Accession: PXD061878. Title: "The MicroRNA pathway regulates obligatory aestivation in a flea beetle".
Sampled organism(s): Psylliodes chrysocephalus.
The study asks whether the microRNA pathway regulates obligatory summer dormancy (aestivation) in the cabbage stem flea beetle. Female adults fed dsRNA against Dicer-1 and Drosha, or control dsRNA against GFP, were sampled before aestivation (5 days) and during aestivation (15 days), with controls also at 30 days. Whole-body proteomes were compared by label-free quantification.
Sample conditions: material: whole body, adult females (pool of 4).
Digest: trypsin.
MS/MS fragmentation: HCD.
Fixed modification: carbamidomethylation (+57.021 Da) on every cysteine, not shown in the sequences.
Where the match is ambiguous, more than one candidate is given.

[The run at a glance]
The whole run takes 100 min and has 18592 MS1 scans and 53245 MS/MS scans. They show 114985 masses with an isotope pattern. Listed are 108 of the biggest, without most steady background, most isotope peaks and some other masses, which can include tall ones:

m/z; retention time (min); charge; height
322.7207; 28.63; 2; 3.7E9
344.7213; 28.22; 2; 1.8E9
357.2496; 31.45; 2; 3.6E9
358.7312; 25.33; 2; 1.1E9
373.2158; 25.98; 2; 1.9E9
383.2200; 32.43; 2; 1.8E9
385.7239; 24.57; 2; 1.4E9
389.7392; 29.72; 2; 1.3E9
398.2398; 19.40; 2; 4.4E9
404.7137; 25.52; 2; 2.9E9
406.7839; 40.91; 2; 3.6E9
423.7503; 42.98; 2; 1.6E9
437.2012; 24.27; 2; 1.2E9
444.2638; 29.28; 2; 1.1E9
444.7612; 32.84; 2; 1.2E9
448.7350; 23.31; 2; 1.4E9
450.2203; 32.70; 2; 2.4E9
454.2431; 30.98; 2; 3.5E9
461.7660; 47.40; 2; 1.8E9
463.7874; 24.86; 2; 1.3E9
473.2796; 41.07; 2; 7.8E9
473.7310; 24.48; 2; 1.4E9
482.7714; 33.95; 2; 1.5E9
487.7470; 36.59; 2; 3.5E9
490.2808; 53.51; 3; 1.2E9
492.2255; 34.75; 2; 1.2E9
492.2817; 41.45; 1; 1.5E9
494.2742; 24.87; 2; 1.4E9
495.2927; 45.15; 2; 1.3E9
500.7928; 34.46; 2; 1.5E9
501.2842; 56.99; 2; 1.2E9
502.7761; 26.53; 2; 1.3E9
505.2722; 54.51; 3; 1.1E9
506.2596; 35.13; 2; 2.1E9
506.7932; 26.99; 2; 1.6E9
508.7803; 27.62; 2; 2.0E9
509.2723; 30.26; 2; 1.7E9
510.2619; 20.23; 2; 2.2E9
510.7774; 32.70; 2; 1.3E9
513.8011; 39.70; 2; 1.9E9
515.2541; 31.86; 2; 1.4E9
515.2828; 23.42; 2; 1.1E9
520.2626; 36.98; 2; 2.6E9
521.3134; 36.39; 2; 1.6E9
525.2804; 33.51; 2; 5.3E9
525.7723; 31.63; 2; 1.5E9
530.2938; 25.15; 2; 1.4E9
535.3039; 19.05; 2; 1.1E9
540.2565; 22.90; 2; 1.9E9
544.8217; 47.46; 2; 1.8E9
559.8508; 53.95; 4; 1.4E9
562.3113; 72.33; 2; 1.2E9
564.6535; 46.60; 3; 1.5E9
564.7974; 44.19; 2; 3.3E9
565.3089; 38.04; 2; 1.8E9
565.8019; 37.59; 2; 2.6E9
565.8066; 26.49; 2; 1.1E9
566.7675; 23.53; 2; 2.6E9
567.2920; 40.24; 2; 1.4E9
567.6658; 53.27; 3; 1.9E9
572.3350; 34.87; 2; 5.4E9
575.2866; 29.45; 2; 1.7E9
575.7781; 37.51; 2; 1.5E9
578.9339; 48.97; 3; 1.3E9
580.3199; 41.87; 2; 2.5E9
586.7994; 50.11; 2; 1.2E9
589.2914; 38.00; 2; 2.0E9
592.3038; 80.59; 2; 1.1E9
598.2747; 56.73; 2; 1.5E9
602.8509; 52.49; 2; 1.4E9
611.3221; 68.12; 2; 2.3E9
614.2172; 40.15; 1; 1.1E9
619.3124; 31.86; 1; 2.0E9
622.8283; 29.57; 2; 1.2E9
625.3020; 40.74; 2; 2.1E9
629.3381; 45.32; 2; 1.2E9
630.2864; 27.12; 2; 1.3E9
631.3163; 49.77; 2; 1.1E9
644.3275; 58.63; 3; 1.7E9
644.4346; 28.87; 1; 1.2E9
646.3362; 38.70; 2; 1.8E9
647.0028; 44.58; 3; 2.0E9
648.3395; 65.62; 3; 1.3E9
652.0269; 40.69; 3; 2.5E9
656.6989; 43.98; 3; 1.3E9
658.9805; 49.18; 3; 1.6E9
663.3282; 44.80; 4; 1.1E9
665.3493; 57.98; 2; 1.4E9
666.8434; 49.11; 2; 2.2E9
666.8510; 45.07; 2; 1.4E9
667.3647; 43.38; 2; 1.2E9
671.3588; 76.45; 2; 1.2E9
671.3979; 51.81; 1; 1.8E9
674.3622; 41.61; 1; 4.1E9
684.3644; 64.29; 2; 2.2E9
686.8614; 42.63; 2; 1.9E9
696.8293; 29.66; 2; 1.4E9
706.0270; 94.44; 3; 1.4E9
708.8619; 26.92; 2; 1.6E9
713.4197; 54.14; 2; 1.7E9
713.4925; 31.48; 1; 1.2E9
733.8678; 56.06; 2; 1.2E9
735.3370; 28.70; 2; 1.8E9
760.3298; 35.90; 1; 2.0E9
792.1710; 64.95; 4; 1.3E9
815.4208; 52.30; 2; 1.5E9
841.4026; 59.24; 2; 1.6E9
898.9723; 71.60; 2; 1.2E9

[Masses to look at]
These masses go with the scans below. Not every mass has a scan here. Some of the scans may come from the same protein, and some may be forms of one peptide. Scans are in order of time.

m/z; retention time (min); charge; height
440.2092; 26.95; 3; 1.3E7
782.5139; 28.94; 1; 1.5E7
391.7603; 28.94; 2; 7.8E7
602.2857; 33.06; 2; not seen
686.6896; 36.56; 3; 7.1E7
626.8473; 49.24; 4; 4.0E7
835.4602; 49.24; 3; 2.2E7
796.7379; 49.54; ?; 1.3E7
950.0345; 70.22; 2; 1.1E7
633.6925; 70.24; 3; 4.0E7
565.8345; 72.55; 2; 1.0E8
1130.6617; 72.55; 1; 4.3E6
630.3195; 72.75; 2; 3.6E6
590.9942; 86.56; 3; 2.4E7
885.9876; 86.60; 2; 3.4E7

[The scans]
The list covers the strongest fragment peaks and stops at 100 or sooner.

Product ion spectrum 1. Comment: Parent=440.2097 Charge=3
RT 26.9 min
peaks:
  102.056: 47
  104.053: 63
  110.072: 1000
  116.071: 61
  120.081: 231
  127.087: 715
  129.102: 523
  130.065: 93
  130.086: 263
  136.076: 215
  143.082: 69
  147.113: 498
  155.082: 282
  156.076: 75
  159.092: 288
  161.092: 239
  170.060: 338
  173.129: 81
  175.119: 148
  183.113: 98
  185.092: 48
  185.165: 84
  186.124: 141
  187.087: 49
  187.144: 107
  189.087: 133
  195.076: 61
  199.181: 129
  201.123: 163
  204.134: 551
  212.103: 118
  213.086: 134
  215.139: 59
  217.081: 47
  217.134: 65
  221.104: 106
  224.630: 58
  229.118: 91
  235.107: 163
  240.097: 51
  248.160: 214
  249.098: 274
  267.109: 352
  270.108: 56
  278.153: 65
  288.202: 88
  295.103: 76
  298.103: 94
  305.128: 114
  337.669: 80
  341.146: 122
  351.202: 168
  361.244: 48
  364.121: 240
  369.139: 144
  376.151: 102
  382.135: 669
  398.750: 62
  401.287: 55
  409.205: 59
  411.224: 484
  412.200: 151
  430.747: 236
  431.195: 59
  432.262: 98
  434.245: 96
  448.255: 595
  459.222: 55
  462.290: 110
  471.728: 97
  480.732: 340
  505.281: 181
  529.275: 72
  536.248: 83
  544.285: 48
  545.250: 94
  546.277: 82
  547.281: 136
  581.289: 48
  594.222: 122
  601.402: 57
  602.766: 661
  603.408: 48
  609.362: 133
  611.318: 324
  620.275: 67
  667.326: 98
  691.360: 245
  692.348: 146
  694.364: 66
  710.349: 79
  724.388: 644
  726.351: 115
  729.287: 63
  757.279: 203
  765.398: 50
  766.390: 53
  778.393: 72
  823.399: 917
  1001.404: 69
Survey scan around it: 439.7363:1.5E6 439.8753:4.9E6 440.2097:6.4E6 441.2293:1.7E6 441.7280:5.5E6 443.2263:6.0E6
First choice: IDEHPDYPFGK at M+1
Conf.: 99%
Protein: NADP-dependent oxidoreductase domain-containing protein (PSYICH_LOCUS2771, A0A9P0CIH6)
Peak assignments:
immonium E 102.056
immonium H 110.072
immonium F 120.081
y1-H2O 129.102
y1-NH3 130.086
immonium Y 136.076
y1 147.113
y2-H2O 186.124
a2 201.123
y2 204.134
y4 2+ 224.630
b2 229.118
y3 351.202
int PDY 376.151
int DEH 382.135
y7 2+ 412.200
y4 448.255
y8-H2O 2+ 471.728
y8 2+ 480.732
y9-H2O 2+ 536.248
y9 2+ 545.250
y10 2+ 602.766
y5 611.318
int PDYPF 620.275
y6 726.351
y7 823.399

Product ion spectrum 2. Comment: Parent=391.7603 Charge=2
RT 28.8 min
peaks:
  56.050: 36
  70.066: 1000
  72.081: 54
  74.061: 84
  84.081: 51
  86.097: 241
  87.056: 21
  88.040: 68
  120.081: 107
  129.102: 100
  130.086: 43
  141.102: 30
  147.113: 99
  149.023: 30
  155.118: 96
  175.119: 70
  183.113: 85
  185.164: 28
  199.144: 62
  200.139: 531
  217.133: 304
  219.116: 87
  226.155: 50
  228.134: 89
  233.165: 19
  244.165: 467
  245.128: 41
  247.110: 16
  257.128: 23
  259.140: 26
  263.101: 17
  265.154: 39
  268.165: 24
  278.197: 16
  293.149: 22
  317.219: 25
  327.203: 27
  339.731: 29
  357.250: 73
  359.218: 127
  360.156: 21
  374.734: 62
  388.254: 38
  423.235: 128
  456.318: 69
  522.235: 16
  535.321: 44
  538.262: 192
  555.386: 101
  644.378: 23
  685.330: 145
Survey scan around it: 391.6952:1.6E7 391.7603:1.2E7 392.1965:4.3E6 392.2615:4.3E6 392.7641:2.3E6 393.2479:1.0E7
First choice: NIVVIPK
Conf.: 95%
Protein: NADP-dependent oxidoreductase domain-containing protein (PSYICH_LOCUS2771, A0A9P0CIH6)
Peak assignments:
immonium P 70.066
immonium V 72.081
immonium K-NH3 84.081
immonium L/I 86.097
a1 87.056
y1-H2O 129.102
y1-NH3 130.086
y1 147.113
int VV 199.144
a2 200.139
y2-H2O 226.155
b2 228.134
y2 244.165
y5 2+ 278.197
b3 327.203
y3 357.250
y4 456.318
y5 555.386

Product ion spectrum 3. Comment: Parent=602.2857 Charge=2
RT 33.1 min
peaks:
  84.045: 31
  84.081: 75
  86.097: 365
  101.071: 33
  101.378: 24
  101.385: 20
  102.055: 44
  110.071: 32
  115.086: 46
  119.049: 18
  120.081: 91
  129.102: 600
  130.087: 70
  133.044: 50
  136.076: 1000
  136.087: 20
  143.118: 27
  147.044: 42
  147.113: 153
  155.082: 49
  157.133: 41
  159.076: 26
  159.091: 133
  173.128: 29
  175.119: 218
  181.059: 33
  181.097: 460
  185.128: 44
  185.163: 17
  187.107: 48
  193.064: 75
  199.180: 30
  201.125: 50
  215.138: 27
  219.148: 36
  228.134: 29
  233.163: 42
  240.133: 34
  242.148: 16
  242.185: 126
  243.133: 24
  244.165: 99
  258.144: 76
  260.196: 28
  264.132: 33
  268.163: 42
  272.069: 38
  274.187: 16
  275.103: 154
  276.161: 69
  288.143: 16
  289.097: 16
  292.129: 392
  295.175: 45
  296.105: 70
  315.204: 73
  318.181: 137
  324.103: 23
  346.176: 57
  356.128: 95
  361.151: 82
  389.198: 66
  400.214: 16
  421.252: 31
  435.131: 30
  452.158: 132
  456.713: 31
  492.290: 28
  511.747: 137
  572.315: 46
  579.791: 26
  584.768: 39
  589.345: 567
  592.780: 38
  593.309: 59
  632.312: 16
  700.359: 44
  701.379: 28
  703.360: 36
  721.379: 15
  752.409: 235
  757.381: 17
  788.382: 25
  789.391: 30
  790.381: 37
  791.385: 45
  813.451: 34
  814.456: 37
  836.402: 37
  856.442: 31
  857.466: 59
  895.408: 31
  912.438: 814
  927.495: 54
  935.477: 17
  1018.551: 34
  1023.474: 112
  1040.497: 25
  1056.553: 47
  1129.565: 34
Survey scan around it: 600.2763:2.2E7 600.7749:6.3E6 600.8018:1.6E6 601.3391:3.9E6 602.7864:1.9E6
First choice: YQCYPAFVR
Conf.: 99%
Protein: Uncharacterized protein (PSYICH_LOCUS5870, A0A9P0CMS3)
Peak assignments:
immonium Q-NH3 84.045
immonium Q 101.071
immonium F 120.081
immonium C(cam) 133.044
immonium Y 136.076
y1 175.119
a2 264.132
y2 274.187
b2-NH3 275.103
int QC 289.097
b2 292.129
y5 2+ 295.175
int CY-CO 296.105
int AFV 318.181
int CY 324.103
y3 421.252
b3-NH3 435.131
b3 452.158
y4 492.290
y5-NH3 572.315
y5 589.345
y6 752.409
y7-NH3 895.408
y7 912.438
y8-NH3 1023.474
y8 1040.497

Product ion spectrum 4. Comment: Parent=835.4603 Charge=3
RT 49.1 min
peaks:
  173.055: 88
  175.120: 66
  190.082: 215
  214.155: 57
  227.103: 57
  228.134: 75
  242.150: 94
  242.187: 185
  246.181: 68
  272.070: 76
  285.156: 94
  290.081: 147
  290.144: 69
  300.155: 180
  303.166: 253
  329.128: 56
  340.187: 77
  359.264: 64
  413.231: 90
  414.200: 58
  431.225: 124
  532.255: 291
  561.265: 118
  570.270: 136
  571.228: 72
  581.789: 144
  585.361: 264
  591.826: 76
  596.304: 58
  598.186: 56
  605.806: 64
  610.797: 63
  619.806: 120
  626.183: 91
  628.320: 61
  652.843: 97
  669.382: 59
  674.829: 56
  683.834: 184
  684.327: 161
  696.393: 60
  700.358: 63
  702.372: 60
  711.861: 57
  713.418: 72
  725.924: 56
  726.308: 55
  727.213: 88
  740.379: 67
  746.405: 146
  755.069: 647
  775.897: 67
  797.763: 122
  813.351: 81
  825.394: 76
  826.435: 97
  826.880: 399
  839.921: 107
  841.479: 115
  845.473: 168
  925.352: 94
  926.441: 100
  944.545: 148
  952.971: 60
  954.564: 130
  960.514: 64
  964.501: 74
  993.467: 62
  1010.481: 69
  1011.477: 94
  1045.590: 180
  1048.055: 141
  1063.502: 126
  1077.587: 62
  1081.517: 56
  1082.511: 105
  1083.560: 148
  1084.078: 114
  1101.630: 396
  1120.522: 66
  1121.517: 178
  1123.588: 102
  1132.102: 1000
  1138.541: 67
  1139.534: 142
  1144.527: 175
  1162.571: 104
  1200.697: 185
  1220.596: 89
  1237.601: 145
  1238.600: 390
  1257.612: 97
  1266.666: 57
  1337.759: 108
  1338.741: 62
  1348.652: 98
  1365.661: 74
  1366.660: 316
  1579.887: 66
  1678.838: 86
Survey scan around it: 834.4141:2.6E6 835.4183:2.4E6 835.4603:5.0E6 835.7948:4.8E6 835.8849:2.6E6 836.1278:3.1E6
First choice: IKPACNQIELHVFLQQPELVK
Conf.: 99%
Protein: NADP-dependent oxidoreductase domain-containing protein (PSYICH_LOCUS2771, A0A9P0CIH6)
Peak assignments:
b2 242.187
y2 246.181
int PAC 329.128
int PEL 340.187
y3 359.264
int PACNQ 571.228
y5 585.361
b11 2+ 652.843
y11 2+ 669.382
y6-NH3 696.393
b12 2+ 702.372
y6 713.418
y12 2+ 725.924
y19 3+ 755.069
y20 3+ 797.763
y7 841.479
y8 954.564
b16 2+ 960.514
y17 2+ 1048.055
y9 1101.630
y19-NH3 2+ 1123.588
y19 2+ 1132.102
y10 1200.697
y11 1337.759
y13 1579.887

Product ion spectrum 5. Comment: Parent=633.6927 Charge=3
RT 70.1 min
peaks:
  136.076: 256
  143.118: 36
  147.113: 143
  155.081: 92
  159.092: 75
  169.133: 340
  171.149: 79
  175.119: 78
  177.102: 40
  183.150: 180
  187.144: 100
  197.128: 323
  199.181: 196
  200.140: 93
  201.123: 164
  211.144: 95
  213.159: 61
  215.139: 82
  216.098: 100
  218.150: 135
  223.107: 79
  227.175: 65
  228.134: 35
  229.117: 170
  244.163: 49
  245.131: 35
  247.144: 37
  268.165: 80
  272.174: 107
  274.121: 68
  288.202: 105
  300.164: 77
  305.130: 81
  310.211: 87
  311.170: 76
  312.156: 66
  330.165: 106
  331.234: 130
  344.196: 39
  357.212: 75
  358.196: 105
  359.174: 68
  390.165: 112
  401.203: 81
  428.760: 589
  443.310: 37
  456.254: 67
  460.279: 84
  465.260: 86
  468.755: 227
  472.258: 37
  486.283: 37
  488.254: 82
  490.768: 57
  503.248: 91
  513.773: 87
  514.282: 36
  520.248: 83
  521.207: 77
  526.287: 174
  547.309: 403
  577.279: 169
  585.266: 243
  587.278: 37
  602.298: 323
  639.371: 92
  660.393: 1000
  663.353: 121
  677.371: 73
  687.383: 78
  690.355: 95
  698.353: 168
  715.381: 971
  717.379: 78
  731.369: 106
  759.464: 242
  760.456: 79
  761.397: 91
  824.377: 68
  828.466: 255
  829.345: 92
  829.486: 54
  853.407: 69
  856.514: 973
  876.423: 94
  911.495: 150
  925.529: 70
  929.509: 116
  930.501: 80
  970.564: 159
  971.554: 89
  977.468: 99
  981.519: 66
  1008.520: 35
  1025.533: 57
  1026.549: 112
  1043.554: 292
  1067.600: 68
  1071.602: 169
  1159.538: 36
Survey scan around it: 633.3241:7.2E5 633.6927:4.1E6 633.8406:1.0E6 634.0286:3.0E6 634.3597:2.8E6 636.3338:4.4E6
First choice: KDLMNILTNPVISEIAK
Conf.: 99%
Protein: NADP-dependent oxidoreductase domain-containing protein (PSYICH_LOCUS2771, A0A9P0CIH6)
Peak assignments:
y1 147.113
int PV-CO 169.133
int LT-CO 187.144
int PV 197.128
int IL-CO 199.181
y2-H2O 200.140
y2-NH3 201.123
int VI 213.159
int LT 215.139
int TN 216.098
y2 218.150
int IL 227.175
int NI 228.134
int DL 229.117
int LM 245.131
int PVI 310.211
int NPV 311.170
int ISE-H2O 312.156
int ISE 330.165
y3 331.234
b3 357.212
b6 2+ 358.196
int LMN 359.174
int SEIA 401.203
y8 2+ 428.760
b8-H2O 2+ 456.254
y4 460.279
b8 2+ 465.260
int LMNI 472.258
b4 488.254
b9-NH3 2+ 513.773
int PVISE 526.287
y5 547.309
b5-NH3 585.266
b5 602.298
int PVISEI 639.371
y6 660.393
a6 687.383
b6-NH3 698.353
b6 715.381
y7 759.464
b7 828.466
y8 856.514
b8-H2O 911.495
b8 929.509
y9 970.564
b9 1043.554
y10 1071.602

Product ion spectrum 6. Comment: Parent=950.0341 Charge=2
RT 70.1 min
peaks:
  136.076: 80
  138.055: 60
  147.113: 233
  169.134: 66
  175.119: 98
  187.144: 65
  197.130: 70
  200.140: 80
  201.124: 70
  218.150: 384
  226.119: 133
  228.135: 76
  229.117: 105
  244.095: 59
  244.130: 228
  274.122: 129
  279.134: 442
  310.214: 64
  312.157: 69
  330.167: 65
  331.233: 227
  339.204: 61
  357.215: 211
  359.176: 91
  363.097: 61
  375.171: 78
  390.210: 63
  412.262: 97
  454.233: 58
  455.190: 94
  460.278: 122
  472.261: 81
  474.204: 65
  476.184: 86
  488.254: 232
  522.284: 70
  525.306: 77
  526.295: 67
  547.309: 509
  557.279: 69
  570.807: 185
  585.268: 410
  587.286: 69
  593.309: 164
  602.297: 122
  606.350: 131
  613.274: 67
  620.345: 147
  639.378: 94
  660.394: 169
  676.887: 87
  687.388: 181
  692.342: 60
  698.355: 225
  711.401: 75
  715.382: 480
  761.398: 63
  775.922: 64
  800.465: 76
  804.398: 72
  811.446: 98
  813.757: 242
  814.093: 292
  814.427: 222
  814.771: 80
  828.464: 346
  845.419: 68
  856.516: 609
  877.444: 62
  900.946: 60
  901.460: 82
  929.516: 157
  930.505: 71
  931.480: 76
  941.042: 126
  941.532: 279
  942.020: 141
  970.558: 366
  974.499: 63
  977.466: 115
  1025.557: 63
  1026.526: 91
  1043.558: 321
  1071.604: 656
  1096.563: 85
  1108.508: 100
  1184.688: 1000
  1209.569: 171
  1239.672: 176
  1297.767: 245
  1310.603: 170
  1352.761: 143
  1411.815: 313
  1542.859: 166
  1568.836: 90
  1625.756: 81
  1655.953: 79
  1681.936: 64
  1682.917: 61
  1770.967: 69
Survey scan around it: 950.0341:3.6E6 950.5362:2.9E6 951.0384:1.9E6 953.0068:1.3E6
Same neutral mass as scan 5, at another charge and at about the same time. The peaks in common include scan 5's y2, y3, y4, y5, y6, y8, y9 and y10.
First choice: KDLMNILTNPVISEIAK
Conf.: 99%
Protein: NADP-dependent oxidoreductase domain-containing protein (PSYICH_LOCUS2771, A0A9P0CIH6)
Peak assignments:
y1 147.113
int PV-CO 169.134
int PV 197.130
y2-H2O 200.140
y2-NH3 201.124
y2 218.150
b2-H2O 226.119
int NI 228.135
int DL 229.117
b2 244.130
int PVI 310.214
int ISE-H2O 312.157
int ISE 330.167
y3 331.233
b3-H2O 339.204
b3 357.215
int LMN 359.176
y4 460.278
int LMNI 472.261
int DLMN 474.204
b4 488.254
b9 2+ 522.284
y5 547.309
b10 2+ 570.807
b5-NH3 585.268
b5 602.297
b11 2+ 620.345
y6 660.394
b12 2+ 676.887
a6 687.388
b6-NH3 698.355
b13-H2O 2+ 711.401
b6 715.382
b14-H2O 2+ 775.922
a7 800.465
b7-NH3 811.446
b7 828.464
y8 856.516
b8 929.516
p-NH3 2+ 941.532
y9 970.558
b9-H2O 1025.557
b9-NH3 1026.526
b9 1043.558
y10 1071.604
y11 1184.688
b11 1239.672
y12 1297.767
b12 1352.761
y13 1411.815
y14 1542.859
b14 1568.836
y15 1655.953
b15 1681.936
y16 1770.967
Apparently also in the isolation window: LCSDLTTMTDALCELR (2+), giving y1 175.119, b2 274.122, b4 476.184, y6 761.398, y9 1108.508, y10 1209.569, y11 1310.603, y14 1625.756

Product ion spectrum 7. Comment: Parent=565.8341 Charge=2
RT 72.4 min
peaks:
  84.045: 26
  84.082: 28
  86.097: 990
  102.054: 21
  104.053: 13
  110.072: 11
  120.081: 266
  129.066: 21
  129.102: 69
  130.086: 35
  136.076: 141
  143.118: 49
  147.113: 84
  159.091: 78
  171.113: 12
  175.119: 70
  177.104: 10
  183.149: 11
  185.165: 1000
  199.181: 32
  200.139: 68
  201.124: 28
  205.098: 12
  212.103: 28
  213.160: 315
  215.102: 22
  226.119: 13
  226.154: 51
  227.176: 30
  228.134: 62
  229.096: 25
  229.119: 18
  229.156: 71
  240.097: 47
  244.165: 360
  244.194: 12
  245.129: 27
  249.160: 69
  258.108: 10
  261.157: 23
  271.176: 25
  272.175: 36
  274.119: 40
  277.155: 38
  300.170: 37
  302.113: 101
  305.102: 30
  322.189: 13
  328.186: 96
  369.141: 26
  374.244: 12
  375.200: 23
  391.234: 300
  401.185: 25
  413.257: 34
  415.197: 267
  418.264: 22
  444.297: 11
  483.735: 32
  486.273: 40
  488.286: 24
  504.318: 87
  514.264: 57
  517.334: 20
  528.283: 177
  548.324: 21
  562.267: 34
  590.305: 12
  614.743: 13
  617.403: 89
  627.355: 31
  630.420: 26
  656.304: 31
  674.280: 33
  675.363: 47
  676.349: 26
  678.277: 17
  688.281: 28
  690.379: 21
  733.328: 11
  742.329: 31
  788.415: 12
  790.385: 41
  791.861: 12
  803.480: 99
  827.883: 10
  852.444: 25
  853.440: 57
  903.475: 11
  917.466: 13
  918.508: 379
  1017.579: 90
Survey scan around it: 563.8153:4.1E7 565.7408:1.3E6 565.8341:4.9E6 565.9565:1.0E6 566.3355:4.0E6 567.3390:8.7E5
First choice: IVDWLIFPK
Conf.: 99%
Protein: NADP-dependent oxidoreductase domain-containing protein (PSYICH_LOCUS2771, A0A9P0CIH6)
Peak assignments:
immonium K-NH3 84.082
immonium L/I 86.097
immonium F 120.081
y1-H2O 129.102
y1-NH3 130.086
y1 147.113
immonium W 159.091
a2 185.165
int LI-CO 199.181
b2 213.160
int VD 215.102
y2-H2O 226.154
int LI 227.176
y2 244.165
int FP 245.129
int WL-CO 272.175
int DW-CO 274.119
int WL 300.170
int DW 302.113
b3 328.186
int LIF 374.244
y3 391.234
int VDW 401.185
int WLI 413.257
int DWL 415.197
a4 486.273
y4 504.318
b4 514.264
int DWLI 528.283
y5 617.403
b5 627.355
y6 803.480
y7 918.508
y8 1017.579

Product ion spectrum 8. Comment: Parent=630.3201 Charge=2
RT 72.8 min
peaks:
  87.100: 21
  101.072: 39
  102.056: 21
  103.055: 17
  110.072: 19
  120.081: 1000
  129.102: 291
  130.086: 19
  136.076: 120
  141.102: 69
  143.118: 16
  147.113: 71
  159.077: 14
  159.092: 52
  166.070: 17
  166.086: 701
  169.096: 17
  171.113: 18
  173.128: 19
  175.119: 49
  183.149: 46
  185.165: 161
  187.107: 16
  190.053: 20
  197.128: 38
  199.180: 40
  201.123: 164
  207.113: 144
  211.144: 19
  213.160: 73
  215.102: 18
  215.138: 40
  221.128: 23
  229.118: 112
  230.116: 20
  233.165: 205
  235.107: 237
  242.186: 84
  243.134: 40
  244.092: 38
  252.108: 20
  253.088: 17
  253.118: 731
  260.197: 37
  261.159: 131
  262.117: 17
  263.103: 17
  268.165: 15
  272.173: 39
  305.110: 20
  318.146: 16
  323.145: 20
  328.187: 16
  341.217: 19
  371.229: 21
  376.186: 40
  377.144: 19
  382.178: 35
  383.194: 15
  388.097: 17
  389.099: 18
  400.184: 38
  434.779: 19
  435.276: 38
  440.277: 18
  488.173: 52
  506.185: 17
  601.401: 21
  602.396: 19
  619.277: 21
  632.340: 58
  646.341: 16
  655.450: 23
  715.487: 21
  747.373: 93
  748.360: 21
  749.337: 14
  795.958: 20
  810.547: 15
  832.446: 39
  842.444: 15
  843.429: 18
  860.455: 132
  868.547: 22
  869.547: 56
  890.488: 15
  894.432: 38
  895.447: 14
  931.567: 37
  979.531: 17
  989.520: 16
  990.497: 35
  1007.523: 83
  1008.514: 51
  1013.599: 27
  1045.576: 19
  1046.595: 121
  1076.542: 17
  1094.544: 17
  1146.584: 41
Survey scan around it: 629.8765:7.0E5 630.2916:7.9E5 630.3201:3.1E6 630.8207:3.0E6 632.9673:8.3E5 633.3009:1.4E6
First choice: LKENFDLFSF
Conf.: 99%
Protein: NADP-dependent oxidoreductase domain-containing protein (PSYICH_LOCUS2771, A0A9P0CIH6)
Peak assignments:
immonium E 102.056
immonium F 120.081
y1 166.086
int DL-CO 201.123
int DL 229.118
int LF-CO 233.165
y2-H2O 235.107
b2 242.186
int EN 244.092
y2 253.118
int LF 261.159
int NF 262.117
int FD 263.103
b3 371.229
int FDL 376.186
int NFD 377.144
y3-H2O 382.178
y3 400.184
int ENFD 506.185
b5 632.340
b6 747.373
b7-H2O 842.444
b7-NH3 843.429
b7 860.455
a8 979.531
b8-H2O 989.520
b8-NH3 990.497
b8 1007.523
b9-H2O 1076.542
b9 1094.544

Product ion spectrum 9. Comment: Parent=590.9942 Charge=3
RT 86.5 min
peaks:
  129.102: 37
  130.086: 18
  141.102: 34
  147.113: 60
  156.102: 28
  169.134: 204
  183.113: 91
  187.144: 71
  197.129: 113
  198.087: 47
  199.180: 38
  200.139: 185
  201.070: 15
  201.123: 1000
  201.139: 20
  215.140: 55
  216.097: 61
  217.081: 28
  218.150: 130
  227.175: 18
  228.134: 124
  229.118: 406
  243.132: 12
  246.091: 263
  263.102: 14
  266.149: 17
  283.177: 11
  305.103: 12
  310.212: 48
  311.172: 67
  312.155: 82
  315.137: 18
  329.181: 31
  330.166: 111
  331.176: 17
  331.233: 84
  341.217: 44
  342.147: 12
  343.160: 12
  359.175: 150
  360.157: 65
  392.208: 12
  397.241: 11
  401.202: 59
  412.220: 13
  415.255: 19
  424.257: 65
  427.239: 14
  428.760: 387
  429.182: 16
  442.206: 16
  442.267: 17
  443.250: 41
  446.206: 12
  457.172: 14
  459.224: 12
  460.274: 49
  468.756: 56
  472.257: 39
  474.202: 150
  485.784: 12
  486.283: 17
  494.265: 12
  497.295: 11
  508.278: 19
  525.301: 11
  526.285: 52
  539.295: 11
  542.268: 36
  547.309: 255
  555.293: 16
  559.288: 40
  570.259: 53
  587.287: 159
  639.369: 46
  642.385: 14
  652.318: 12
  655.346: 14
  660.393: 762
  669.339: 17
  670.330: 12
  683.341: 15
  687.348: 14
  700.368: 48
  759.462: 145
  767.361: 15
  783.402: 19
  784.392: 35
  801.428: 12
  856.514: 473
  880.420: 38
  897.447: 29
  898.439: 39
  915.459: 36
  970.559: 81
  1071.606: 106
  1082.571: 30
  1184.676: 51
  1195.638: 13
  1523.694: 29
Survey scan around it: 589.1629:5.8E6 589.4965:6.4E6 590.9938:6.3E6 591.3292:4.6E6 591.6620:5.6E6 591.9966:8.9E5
Compared with scan 6, the neutral mass is about 128.09 Da lighter. Shared peaks include scan 6's y2, y3, y4, y5, y6, y8, y9 and y10. Shifted by that mass: scan 6's b3 to 229.118 (b2 here), b4 to 360.157 (b3 here), b5 to 474.202 (b4 here), b6 to 587.287 (b5 here), b7 to 700.368 (b6 here).
First choice: DLMNILTNPVISEIAK
Conf.: 99%
Protein: NADP-dependent oxidoreductase domain-containing protein (PSYICH_LOCUS2771, A0A9P0CIH6)
Peak assignments:
y1-H2O 129.102
y1-NH3 130.086
y1 147.113
int PV-CO 169.134
int LT-CO 187.144
int PV 197.129
int TN-H2O 198.087
int IL-CO 199.180
y2-H2O 200.139
a2 201.123
int LT 215.140
int TN 216.097
int SE 217.081
y2 218.150
int IL 227.175
int NI 228.134
b2 229.118
int EI 243.132
int MN 246.091
int PVI 310.212
int NPV 311.172
int ISE-H2O 312.155
int LTN 329.181
int ISE 330.166
y3 331.233
int NIL 341.217
b3-H2O 342.147
int LMN 359.175
b3 360.157
int SEIA 401.202
int TNPV 412.220
int NPVI 424.257
y8 2+ 428.760
y4-H2O 442.267
y4-NH3 443.250
a4 446.206
b4-NH3 457.172
y4 460.274
int LMNI 472.257
b4 474.202
y9 2+ 485.784
int PVISE 526.285
y5 547.309
a5 559.288
b5-NH3 570.259
b5 587.287
int PVISEI 639.369
y6-H2O 642.385
y6 660.393
b6-NH3 683.341
b6 700.368
y7 759.462
b7-H2O 783.402
b7-NH3 784.392
y8 856.514
b8-H2O 897.447
b8-NH3 898.439
b8 915.459
y9 970.559
y10 1071.606

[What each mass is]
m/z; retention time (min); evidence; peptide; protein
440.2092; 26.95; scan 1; IDEHPDYPFGK at M+1; NADP-dependent oxidoreductase domain-containing protein (A0A9P0CIH6)
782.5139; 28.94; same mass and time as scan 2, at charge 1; NIVVIPK; NADP-dependent oxidoreductase domain-containing protein (A0A9P0CIH6)
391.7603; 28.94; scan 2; NIVVIPK; NADP-dependent oxidoreductase domain-containing protein (A0A9P0CIH6)
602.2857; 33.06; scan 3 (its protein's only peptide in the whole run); YQCYPAFVR; Uncharacterized protein (A0A9P0CMS3) (rests on one peptide)
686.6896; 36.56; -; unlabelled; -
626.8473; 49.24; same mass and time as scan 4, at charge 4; IKPACNQIELHVFLQQPELVK; NADP-dependent oxidoreductase domain-containing protein (A0A9P0CIH6)
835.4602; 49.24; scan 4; IKPACNQIELHVFLQQPELVK; NADP-dependent oxidoreductase domain-containing protein (A0A9P0CIH6)
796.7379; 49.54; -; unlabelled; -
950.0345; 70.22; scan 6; KDLMNILTNPVISEIAK; NADP-dependent oxidoreductase domain-containing protein (A0A9P0CIH6)
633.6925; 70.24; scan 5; KDLMNILTNPVISEIAK; NADP-dependent oxidoreductase domain-containing protein (A0A9P0CIH6)
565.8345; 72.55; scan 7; IVDWLIFPK; NADP-dependent oxidoreductase domain-containing protein (A0A9P0CIH6)
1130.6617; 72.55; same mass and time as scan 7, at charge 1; IVDWLIFPK; NADP-dependent oxidoreductase domain-containing protein (A0A9P0CIH6)
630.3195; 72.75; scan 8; LKENFDLFSF; NADP-dependent oxidoreductase domain-containing protein (A0A9P0CIH6)
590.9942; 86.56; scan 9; DLMNILTNPVISEIAK; NADP-dependent oxidoreductase domain-containing protein (A0A9P0CIH6)
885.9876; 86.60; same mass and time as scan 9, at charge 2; DLMNILTNPVISEIAK; NADP-dependent oxidoreductase domain-containing protein (A0A9P0CIH6)

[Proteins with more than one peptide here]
- Scans 1, 2, 4, 5, 6, 7, 8 and 9: 7 peptides of NADP-dependent oxidoreductase domain-containing protein (PSYICH_LOCUS2771, A0A9P0CIH6). These scans cover residues 74-94, 127-143, 161-167, 174-183 and 204-223 of its 223 residues.